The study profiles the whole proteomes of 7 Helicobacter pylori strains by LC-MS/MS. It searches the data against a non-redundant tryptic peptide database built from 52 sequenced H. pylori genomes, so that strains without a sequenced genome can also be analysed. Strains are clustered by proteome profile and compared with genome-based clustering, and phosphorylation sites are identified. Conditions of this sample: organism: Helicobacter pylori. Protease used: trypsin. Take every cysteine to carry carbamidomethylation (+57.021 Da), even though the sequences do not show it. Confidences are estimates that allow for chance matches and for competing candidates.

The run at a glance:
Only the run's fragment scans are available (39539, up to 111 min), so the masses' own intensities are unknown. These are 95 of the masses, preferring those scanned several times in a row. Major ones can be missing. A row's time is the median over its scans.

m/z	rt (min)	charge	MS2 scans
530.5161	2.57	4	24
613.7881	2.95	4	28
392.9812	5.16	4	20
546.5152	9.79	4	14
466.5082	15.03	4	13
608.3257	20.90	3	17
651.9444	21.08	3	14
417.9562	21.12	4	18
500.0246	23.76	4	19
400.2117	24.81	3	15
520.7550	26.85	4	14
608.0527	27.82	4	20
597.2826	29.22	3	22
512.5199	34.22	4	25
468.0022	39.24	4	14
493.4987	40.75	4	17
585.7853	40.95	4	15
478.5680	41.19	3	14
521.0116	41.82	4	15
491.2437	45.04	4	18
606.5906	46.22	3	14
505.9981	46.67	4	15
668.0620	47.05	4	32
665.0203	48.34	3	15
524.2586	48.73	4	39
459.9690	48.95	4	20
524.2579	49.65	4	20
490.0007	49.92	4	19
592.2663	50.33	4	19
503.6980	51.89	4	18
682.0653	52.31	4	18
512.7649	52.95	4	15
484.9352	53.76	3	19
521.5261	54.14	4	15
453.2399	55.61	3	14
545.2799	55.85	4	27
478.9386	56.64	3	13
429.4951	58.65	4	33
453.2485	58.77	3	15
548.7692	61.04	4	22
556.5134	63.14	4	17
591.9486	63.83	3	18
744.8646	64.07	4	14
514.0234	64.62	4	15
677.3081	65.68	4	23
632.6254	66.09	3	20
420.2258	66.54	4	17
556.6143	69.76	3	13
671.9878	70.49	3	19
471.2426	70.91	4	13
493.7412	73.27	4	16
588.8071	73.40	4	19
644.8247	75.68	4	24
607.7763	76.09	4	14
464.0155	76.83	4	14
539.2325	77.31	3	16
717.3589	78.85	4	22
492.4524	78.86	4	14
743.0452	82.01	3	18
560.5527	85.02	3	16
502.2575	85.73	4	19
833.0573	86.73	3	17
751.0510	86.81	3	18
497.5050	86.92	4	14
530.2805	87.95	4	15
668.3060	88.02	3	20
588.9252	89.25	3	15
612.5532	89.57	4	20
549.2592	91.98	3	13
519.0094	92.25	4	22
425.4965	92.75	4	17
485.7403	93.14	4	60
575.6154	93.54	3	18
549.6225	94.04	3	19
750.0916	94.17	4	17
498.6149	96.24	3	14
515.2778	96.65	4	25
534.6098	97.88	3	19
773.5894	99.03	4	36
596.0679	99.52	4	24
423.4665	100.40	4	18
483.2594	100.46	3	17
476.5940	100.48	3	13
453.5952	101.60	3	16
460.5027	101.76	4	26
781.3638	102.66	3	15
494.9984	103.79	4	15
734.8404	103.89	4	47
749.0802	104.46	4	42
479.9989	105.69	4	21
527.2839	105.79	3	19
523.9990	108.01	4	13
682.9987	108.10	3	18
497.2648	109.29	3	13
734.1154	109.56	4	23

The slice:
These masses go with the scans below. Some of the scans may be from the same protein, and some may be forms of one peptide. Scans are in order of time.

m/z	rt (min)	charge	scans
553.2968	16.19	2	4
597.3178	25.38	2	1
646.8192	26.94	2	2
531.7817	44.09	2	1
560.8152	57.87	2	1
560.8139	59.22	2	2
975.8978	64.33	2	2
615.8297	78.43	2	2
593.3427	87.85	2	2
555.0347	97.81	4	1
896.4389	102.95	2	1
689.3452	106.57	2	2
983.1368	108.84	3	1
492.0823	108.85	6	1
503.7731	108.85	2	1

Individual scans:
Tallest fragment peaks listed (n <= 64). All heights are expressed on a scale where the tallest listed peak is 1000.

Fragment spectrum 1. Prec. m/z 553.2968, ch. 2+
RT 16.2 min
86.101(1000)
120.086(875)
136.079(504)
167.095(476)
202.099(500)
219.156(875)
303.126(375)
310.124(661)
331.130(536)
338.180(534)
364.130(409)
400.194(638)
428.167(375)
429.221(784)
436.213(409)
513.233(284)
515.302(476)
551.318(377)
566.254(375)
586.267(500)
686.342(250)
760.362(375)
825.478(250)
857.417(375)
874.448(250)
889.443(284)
Sequence: no peptide assigned

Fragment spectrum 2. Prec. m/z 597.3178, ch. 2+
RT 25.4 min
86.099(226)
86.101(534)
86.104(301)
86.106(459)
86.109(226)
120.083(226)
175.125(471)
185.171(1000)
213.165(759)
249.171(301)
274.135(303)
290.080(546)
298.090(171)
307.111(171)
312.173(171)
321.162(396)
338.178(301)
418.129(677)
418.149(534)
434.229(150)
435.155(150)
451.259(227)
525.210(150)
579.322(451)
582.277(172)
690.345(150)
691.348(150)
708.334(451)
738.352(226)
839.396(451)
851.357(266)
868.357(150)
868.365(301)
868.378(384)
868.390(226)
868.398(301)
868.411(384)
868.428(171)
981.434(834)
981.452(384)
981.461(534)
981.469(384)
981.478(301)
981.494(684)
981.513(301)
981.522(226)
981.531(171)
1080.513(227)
Sequence: IVLCEQIYR
Reliability: 0.99
Protein: Ribosomal RNA large subunit methyltransferase H (rlmH, O25603)
Peak identities:
ion	m/z
a2	185.171
b2	213.165
y1	175.125
y4	579.322
y2-NH3	321.162
y2	338.178
y6	868.398
y7	981.478
y6-NH3	851.357
y3	451.259
y8	1080.513
immonium L/I	86.099
y3-NH3	434.229
y5-H2O	690.345
y5-NH3	691.348

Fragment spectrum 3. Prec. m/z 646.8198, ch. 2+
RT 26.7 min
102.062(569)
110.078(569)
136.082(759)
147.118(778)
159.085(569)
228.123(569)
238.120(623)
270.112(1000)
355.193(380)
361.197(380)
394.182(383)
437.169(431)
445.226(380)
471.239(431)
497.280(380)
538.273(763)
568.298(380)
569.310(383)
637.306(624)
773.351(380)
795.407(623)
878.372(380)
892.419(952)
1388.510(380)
Sequence: GETLPASVDFEK
Reliability: 0.90
Protein: Ribosomal RNA small subunit methyltransferase E (F7218_06850, A0A7K1P1K3)
Peak identities:
ion	m/z
b3-H2O	270.112
y8	892.419
y1	147.118
y4	538.273
y5	637.306
y7	795.407
a2	159.085
b6	569.310

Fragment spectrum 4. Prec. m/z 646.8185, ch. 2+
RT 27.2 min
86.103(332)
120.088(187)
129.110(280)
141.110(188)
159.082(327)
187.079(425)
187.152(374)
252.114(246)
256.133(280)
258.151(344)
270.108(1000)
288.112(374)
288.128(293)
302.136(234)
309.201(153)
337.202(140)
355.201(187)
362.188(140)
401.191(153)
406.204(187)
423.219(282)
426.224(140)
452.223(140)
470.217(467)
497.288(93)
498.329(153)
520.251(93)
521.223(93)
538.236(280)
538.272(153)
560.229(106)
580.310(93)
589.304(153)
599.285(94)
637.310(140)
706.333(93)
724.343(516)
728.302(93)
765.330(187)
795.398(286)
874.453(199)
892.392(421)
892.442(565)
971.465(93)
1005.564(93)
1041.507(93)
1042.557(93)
Sequence: GETLPASVDFEK
Reliability: 0.99
Protein: Ribosomal RNA small subunit methyltransferase E (F7218_06850, A0A7K1P1K3)
Peak identities:
ion	m/z
b3-H2O	270.108
y8	892.442
y6	724.343
int(PASVD)	470.217
b2	187.079
b3	288.112
y2-H2O	258.151
a2	159.082
y7	795.398
y3	423.219
y4	538.236
int(SVD)	302.136
y8-H2O	874.453
y3-NH3	406.204
b4	401.191
y5	637.310
y4-H2O	520.251
y4-NH3	521.223
y6-H2O	706.333
y9	1005.564

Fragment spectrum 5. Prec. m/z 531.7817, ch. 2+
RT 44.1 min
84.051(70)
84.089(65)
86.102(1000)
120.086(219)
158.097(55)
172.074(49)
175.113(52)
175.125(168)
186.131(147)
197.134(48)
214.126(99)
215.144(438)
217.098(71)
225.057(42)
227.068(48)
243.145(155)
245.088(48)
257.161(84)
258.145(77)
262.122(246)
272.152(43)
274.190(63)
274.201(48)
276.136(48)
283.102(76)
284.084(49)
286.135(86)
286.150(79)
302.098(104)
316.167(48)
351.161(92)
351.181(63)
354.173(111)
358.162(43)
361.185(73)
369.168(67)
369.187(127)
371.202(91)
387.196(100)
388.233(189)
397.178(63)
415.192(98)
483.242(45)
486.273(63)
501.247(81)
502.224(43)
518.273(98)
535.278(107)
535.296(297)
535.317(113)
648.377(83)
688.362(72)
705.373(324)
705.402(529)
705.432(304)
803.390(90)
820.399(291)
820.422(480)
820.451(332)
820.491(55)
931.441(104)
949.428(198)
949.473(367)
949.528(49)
Sequence: IEDGIFNVR
Reliability: 0.99
Protein: Mechanosensitive ion channel protein (AM496_05555, A0ABD4B520)
Peak identities:
ion	m/z
y6	705.402
y7	820.422
a2	215.144
y8	949.473
y4	535.296
y3	388.233
y8-H2O	931.441
int(EDG)	302.098
b4	415.192
y4-NH3	518.273
y3-NH3	371.202
y7-NH3	803.390
int(DGI)	286.135
y2-NH3	257.161
y5	648.377
int(FNV)	361.185
y6-NH3	688.362
y2	274.190
b4-H2O	397.178
y1-NH3	158.097
y1	175.113
int(EDG-H2O)	284.084
b3	358.162

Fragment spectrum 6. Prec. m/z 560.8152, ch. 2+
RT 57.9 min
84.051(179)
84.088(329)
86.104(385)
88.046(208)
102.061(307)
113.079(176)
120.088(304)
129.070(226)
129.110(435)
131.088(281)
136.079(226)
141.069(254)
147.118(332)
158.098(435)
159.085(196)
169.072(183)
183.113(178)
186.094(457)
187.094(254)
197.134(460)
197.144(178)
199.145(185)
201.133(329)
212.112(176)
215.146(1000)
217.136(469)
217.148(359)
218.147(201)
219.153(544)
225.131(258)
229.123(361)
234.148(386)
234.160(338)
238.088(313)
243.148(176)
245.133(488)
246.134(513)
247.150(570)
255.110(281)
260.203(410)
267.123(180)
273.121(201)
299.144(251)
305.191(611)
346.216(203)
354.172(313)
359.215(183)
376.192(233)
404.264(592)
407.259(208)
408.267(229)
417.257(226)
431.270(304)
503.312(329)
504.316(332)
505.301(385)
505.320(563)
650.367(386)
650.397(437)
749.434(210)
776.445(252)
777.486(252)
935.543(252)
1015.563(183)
Sequence: EIEVFVVASK
Reliability: 0.99
Protein: Flavin prenyltransferase UbiX (ubiX, O26011)
Peak identities:
ion	m/z
a2	215.146
y3	305.191
y4	404.264
y6	650.397
y2	234.148
y1	147.118
y5	503.312
b3-H2O	354.172
b2-H2O	225.131
int(EVF)	376.192
int(FVVA)	417.257
y7	749.434
int(VFV)	346.216

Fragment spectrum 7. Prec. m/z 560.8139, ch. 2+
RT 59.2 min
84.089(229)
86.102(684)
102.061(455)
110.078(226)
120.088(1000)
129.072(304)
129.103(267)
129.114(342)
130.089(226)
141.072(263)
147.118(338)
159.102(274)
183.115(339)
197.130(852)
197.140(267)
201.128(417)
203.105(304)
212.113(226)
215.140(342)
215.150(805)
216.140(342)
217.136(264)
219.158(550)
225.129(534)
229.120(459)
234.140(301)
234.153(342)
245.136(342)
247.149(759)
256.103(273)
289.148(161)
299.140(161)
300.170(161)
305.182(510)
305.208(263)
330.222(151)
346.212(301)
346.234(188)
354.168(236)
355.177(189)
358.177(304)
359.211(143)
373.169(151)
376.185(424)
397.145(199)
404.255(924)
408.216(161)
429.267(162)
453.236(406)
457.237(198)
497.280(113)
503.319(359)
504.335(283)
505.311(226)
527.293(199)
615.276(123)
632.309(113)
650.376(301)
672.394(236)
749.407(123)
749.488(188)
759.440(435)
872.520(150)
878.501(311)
The same precursor as scan 6. The peaks in common include scan 6's y1, y4 and y5.
Sequence: EIEVFVVASK
Reliability: 0.99
Protein: Flavin prenyltransferase UbiX (ubiX, O26011)
Peak identities:
ion	m/z
y4	404.255
b2-H2O	225.129
y3	305.182
int(EVF)	376.185
b4-H2O	453.236
y5	503.319
a2	215.140
y2-H2O	216.140
y1	147.118
y8	878.501
int(EVF-H2O)	358.177
y2	234.140
int(VFV)	346.212
y6	650.376
y1-H2O	129.103
b3-H2O	354.168
y1-NH3	130.089

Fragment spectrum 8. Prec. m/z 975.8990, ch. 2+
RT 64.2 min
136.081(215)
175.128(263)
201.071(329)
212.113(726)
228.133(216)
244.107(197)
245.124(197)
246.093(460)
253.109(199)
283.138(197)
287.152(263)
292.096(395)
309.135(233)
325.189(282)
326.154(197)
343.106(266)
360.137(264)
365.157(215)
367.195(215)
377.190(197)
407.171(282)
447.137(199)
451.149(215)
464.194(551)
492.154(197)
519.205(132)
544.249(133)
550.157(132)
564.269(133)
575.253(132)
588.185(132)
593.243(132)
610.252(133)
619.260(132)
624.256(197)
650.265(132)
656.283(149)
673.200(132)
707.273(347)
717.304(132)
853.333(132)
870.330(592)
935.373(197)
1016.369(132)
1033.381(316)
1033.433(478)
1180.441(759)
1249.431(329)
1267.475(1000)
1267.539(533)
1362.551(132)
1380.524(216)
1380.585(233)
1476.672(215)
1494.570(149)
Sequence: MNNPNLSFYYNECER
Reliability: 0.99
Protein: Polyprenyl synthetase family protein (HK440_05245, A0AAE7ATG2)
Peak identities:
ion	m/z
y9	1267.475
y8	1180.441
y6	870.330
y3	464.194
b2	246.093
y5	707.273
y7	1033.381
int(PNL)	325.189
b3-NH3	343.106
b3	360.137
y10	1380.585
y11-H2O	1476.672
y4	593.243
y6-NH3	853.333
y7-NH3	1016.369
y10-H2O	1362.551

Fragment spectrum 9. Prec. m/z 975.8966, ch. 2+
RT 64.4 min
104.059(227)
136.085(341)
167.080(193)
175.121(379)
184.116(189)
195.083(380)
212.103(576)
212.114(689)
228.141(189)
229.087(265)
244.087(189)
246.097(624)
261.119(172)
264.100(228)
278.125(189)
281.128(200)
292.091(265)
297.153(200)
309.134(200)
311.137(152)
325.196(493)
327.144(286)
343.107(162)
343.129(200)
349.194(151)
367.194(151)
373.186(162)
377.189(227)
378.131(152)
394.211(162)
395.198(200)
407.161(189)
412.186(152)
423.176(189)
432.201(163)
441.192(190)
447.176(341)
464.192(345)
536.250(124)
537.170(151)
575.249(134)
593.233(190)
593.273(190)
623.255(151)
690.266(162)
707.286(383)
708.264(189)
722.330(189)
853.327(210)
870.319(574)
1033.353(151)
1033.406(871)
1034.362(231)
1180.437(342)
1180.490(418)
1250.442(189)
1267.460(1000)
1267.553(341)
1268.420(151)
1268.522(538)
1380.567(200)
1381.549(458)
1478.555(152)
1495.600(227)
Same precursor as scan 8 and at about the same time. The peaks in common include scan 8's b2, y3, y4, y5, y6, y9 and y10.
Sequence: MNNPNLSFYYNECER
Reliability: 0.99
Protein: Polyprenyl synthetase family protein (HK440_05245, A0AAE7ATG2)
Peak identities:
ion	m/z
y9	1267.460
y7	1033.406
b2	246.097
y6	870.319
y8	1180.490
y5	707.286
y1	175.121
y3	464.192
y3-NH3	447.176
y6-NH3	853.327
y10	1380.567
y4	593.233
int(YNE)	407.161
y9-NH3	1250.442
b3-NH3	343.107
y5-NH3	690.266

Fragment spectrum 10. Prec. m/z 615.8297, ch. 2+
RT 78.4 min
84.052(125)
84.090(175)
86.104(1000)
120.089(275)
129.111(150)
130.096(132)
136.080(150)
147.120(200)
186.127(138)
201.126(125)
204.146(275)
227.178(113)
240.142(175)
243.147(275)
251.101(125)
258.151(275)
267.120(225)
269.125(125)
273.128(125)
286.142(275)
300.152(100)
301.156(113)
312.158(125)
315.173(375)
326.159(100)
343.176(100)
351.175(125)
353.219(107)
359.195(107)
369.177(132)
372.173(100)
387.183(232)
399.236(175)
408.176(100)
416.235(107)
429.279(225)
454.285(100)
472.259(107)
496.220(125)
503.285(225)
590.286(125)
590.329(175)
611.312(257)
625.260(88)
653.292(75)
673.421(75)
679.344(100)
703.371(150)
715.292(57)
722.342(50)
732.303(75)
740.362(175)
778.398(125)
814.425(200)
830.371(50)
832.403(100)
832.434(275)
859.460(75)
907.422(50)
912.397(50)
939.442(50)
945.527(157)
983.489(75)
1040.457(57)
Sequence: GDIIEISGLEGK
Reliability: 0.90
Protein: Mechanosensitive ion channel protein (AM496_05555, A0ABD4B520)
Peak identities:
ion	m/z
y3-H2O	315.173
a3	258.151
b3	286.142
y8	832.434
int(EISG)	387.183
y5	503.285
y8-H2O	814.425
b4	399.236
y6	590.329
y9	945.527
y7	703.371
y2-H2O	186.127
int(GLE)	300.152

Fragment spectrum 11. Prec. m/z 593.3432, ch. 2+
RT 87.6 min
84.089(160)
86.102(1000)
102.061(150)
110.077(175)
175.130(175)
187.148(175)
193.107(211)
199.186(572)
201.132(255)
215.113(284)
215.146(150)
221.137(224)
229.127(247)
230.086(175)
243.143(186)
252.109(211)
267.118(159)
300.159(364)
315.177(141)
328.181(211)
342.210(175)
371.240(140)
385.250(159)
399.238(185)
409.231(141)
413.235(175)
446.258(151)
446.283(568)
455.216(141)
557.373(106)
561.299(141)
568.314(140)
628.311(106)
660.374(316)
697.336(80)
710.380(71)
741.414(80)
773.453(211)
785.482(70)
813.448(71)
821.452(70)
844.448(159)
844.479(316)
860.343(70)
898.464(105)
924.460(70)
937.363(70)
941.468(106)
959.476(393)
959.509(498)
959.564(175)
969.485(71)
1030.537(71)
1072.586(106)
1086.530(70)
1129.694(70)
Sequence: IIDAIVDTIGR
Reliability: 0.99
Protein: NADH-quinone oxidoreductase subunit L (DD776_07020, A0A496J9S4)
Peak identities:
ion	m/z
a2	199.186
y4	446.283
y9	959.509
int(IDA)	300.159
y6	660.374
y8	844.479
y2-NH3	215.113
int(IVD)	328.181
y7	773.453
b3	342.210
b4	413.235
a4	385.250
y5	561.299
y9-H2O	941.468
y10	1072.586

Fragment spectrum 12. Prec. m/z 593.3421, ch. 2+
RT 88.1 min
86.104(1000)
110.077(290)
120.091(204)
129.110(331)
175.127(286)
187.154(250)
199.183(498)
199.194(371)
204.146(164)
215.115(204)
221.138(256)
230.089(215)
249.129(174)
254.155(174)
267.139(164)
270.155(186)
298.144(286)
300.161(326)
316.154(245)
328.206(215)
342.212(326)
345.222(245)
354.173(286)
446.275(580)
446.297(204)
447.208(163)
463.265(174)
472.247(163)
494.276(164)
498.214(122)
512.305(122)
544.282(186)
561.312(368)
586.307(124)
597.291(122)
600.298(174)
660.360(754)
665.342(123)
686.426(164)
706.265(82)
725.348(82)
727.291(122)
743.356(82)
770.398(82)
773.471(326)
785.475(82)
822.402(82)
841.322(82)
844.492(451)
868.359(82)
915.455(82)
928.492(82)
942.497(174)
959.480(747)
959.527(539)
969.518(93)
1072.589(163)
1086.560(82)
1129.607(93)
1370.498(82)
The same precursor as scan 11. Recurring here: scan 11's b3, y4, y5, y6, y8, y9 and y10.
Sequence: IIDAIVDTIGR
Reliability: 0.99
Protein: NADH-quinone oxidoreductase subunit L (DD776_07020, A0A496J9S4)
Peak identities:
ion	m/z
y6	660.360
y4	446.275
y9	959.527
a2	199.183
y8	844.492
y5	561.312
int(IDA)	300.161
b3	342.212
y7	773.471
int(VDT-H2O)	298.144
int(VDT)	316.154
y3	345.222
y3-NH3	328.206
y2-NH3	215.115
y5-NH3	544.282
y9-NH3	942.497
y10	1072.589

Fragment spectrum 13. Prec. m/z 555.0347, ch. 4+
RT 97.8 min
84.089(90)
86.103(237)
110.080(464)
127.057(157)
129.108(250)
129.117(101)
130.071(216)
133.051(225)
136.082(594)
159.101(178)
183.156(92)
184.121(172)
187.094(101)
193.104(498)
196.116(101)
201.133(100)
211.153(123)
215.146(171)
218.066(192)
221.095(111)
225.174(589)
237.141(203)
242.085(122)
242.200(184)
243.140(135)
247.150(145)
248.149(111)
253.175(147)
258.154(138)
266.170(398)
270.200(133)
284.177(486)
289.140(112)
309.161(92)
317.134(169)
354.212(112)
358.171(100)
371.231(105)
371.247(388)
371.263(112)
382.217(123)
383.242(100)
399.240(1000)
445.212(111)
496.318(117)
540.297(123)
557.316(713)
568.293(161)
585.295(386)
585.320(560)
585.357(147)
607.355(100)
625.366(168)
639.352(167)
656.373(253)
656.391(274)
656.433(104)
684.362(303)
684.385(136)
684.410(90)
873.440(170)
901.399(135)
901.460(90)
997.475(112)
Sequence: RIEWVCGVGYGSDIELVHK
Reliability: 0.99
Protein: Mechanosensitive ion channel protein (AM496_05555, A0ABD4B520)
Peak identities:
ion	m/z
b3	399.240
a4	557.316
b4	585.320
y2	284.177
a3	371.247
a5	656.391
a2	242.200
a7	873.440
int(VCG)	317.134
y5	625.366
b4-NH3	568.293
b2-NH3	253.175
b5	684.385
b2	270.200
b3-NH3	382.217
y4	496.318
a1	129.117
y3	383.242
y5-H2O	607.355
b7	901.460

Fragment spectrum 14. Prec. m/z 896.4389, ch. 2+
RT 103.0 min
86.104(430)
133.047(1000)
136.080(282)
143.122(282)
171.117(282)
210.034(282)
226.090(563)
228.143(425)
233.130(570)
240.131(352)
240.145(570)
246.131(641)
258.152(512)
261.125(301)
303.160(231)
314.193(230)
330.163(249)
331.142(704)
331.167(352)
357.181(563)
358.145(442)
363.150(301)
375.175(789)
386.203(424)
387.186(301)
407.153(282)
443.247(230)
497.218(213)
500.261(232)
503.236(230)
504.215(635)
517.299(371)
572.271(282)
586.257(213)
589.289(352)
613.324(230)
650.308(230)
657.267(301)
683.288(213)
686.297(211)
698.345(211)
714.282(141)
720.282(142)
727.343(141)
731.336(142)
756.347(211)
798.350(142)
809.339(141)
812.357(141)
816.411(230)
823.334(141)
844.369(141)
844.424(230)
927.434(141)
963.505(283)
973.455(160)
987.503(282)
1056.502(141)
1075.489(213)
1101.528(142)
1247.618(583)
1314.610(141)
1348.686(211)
Sequence: no peptide assigned

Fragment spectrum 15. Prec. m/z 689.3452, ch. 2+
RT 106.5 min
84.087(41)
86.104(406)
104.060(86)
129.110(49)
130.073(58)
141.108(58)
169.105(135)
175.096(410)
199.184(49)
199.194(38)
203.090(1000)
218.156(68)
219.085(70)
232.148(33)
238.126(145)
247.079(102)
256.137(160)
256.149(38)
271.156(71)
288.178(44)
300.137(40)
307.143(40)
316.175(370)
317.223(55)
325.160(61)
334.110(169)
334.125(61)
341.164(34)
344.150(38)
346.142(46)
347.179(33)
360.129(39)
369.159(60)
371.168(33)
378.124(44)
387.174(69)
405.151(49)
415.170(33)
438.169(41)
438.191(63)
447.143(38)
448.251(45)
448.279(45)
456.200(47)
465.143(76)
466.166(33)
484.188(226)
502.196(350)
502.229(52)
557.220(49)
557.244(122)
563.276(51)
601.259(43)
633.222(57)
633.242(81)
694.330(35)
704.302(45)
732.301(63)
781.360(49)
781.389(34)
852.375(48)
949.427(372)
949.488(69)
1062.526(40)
Sequence: MAIIPASMDMVAK
Reliability: 0.99
Protein: Flavin prenyltransferase UbiX (ubiX, O26011)
Peak identities:
ion	m/z
b2	203.090
a2	175.096
y9	949.427
b3	316.175
int(PASMD)	502.196
int(SMD)	334.110
int(PASMDM)	633.242
int(SMDM)	465.143
int(PASM)	387.174
y2	218.156
y3	317.223
y5	563.276
int(ASMD)	405.151
y7	781.360
y8	852.375
int(DMV)	346.142
y4	448.251
a3	288.178
y10	1062.526
y6	694.330

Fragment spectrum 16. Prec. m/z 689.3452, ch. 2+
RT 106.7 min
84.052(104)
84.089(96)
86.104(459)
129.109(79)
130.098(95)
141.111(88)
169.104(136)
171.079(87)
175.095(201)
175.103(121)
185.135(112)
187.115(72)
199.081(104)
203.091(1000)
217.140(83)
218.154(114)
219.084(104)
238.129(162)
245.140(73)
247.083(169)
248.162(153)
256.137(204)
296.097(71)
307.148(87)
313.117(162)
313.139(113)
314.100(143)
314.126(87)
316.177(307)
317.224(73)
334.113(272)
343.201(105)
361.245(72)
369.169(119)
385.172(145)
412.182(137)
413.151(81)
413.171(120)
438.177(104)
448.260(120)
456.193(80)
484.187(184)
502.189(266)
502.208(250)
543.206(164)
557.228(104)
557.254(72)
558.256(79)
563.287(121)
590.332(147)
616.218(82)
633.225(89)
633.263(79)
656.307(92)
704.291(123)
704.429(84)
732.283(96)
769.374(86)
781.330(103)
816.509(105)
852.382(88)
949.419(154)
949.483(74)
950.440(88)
The same precursor as scan 15 and at about the same time. Recurring here: that scan's b2, b3, y2, y3, y4, y5, y8 and y9.
Sequence: MAIIPASMDMVAK
Reliability: 0.99
Protein: Flavin prenyltransferase UbiX (ubiX, O26011)
Peak identities:
ion	m/z
b2	203.091
b3	316.177
int(SMD)	334.113
a2	175.095
y9	949.419
y5	563.287
y4	448.260
y2	218.154
y7	781.330
y8	852.382
y3	317.224

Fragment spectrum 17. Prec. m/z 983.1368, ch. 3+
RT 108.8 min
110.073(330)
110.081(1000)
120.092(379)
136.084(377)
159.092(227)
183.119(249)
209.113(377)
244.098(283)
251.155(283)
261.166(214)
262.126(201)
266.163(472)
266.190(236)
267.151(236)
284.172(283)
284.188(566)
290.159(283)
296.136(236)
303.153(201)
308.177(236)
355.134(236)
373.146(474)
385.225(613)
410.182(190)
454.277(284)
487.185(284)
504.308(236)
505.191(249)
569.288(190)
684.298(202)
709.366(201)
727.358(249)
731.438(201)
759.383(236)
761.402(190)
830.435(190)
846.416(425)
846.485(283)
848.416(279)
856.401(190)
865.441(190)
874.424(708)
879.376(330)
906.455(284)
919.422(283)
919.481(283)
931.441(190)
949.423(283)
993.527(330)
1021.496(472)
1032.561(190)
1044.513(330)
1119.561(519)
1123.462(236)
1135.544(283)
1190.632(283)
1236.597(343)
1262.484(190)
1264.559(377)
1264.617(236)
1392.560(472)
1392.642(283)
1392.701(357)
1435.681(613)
Sequence: DLRPSGTFFNEQDIHASIASGSYGIHK
Reliability: 0.99
Protein: Flavin prenyltransferase UbiX (ubiX, O26011)
Peak identities:
ion	m/z
b8	874.424
b3	385.225
y11	1119.561
y2-H2O	266.163
b9	1021.496
a11	1236.597
immonium H	110.073
y4	454.277
b16-NH3++	906.455
y2	284.172
y9	919.481
b17-H2O++	949.423
b10	1135.544
y12	1190.632
b12	1392.642
y8	848.416
b7	727.358
y2-NH3	267.151
int(HAS)	296.136
b11	1264.617
b7-H2O	709.366
b5	569.288
y7	761.402
y8-H2O	830.435
b8-H2O	856.401
y10	1032.561

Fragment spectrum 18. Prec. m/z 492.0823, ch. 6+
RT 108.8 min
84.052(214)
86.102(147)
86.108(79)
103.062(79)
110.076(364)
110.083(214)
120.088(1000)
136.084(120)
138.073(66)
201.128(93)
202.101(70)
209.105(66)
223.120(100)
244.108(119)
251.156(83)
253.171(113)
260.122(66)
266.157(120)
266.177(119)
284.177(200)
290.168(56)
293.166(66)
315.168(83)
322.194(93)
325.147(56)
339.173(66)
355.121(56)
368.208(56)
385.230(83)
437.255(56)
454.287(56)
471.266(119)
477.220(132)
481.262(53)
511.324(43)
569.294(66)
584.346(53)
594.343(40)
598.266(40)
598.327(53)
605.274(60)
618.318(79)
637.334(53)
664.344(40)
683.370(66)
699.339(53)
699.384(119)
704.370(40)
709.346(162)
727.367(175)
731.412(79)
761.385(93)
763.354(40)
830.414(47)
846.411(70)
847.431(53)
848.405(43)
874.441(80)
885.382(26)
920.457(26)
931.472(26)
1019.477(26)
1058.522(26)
The same neutral mass as scan 17, in a different charge state and at about the same time. The peaks in common include that scan's b3, b5, b7, b8, y2, y4, y7 and y8.
Sequence: DLRPSGTFFNEQDIHASIASGSYGIHK
Reliability: 0.90
Protein: Flavin prenyltransferase UbiX (ubiX, O26011)
Peak identities:
ion	m/z
y2	284.177
b7	727.367
b7-H2O	709.346
y2-H2O	266.157
a7	699.384
y7	761.385
a2	201.128
b3	385.230
b8	874.441
b5	569.294
y4-NH3	437.255
y4	454.287
y8-H2O	830.414
y8	848.405
y13++	664.344
y6	704.370

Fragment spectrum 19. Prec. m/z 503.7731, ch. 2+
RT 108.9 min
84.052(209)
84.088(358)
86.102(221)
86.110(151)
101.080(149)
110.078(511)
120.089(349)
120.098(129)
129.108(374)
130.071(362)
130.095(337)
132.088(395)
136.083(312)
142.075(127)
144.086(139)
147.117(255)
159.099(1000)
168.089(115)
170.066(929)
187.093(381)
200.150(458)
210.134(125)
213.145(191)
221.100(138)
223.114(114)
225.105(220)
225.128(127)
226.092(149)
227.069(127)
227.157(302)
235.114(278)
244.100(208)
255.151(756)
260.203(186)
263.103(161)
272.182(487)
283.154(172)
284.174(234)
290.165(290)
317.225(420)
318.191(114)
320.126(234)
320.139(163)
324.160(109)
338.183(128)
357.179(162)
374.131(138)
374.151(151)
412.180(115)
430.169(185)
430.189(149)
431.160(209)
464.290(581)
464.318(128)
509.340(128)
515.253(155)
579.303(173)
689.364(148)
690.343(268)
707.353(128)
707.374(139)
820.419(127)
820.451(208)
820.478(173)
Sequence: WLQDFGLK
Reliability: 0.99
Protein: Polyprenyl synthetase family protein (HK440_05245, A0AAE7ATG2)
Peak identities:
ion	m/z
a1	159.099
y4	464.290
a2	272.182
y3	317.225
y5++	290.165
b5	690.343
y1	147.117
y7	820.451
y2	260.203
y5	579.303
y6-H2O	689.364
y6	707.374

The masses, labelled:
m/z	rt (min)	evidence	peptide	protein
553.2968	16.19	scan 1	unlabelled	-
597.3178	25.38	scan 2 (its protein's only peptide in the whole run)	IVLCEQIYR	rlmH (rests on one peptide)
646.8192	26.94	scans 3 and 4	GETLPASVDFEK	Ribosomal RNA small subunit methyltransferase E (A0A7K1P1K3)
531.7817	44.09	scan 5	IEDGIFNVR	Mechanosensitive ion channel protein (A0ABD4B520)
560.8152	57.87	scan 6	EIEVFVVASK	ubiX
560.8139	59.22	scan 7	EIEVFVVASK	ubiX
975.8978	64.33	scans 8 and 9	MNNPNLSFYYNECER	Polyprenyl synthetase family protein (A0AAE7ATG2)
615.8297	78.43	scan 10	GDIIEISGLEGK	Mechanosensitive ion channel protein (A0ABD4B520)
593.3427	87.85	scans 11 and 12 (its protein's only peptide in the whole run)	IIDAIVDTIGR	NADH-quinone oxidoreductase subunit L (A0A496J9S4) (rests on one peptide)
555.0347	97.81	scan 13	RIEWVCGVGYGSDIELVHK	Mechanosensitive ion channel protein (A0ABD4B520)
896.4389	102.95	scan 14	unlabelled	-
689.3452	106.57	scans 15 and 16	MAIIPASMDMVAK	ubiX
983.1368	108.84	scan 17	DLRPSGTFFNEQDIHASIASGSYGIHK	ubiX
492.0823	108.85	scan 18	DLRPSGTFFNEQDIHASIASGSYGIHK	ubiX
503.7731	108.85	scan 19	WLQDFGLK	Polyprenyl synthetase family protein (A0AAE7ATG2)

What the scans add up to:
- Scans 5, 10 and 13: 3 peptides of Mechanosensitive ion channel protein (AM496_05555, A0ABD4B520). These scans cover residues 122-133, 174-192 and 232-240 of its 274 residues.
- Scans 6, 7, 15, 16, 17 and 18: 3 peptides of Flavin prenyltransferase UbiX (ubiX, O26011). These scans cover residues 26-35 and 55-94 of its 187 residues.
- Scans 8, 9 and 19: 2 peptides of Polyprenyl synthetase family protein (HK440_05245, A0AAE7ATG2). These scans cover residues 1-15 and 212-219 of its 303 residues.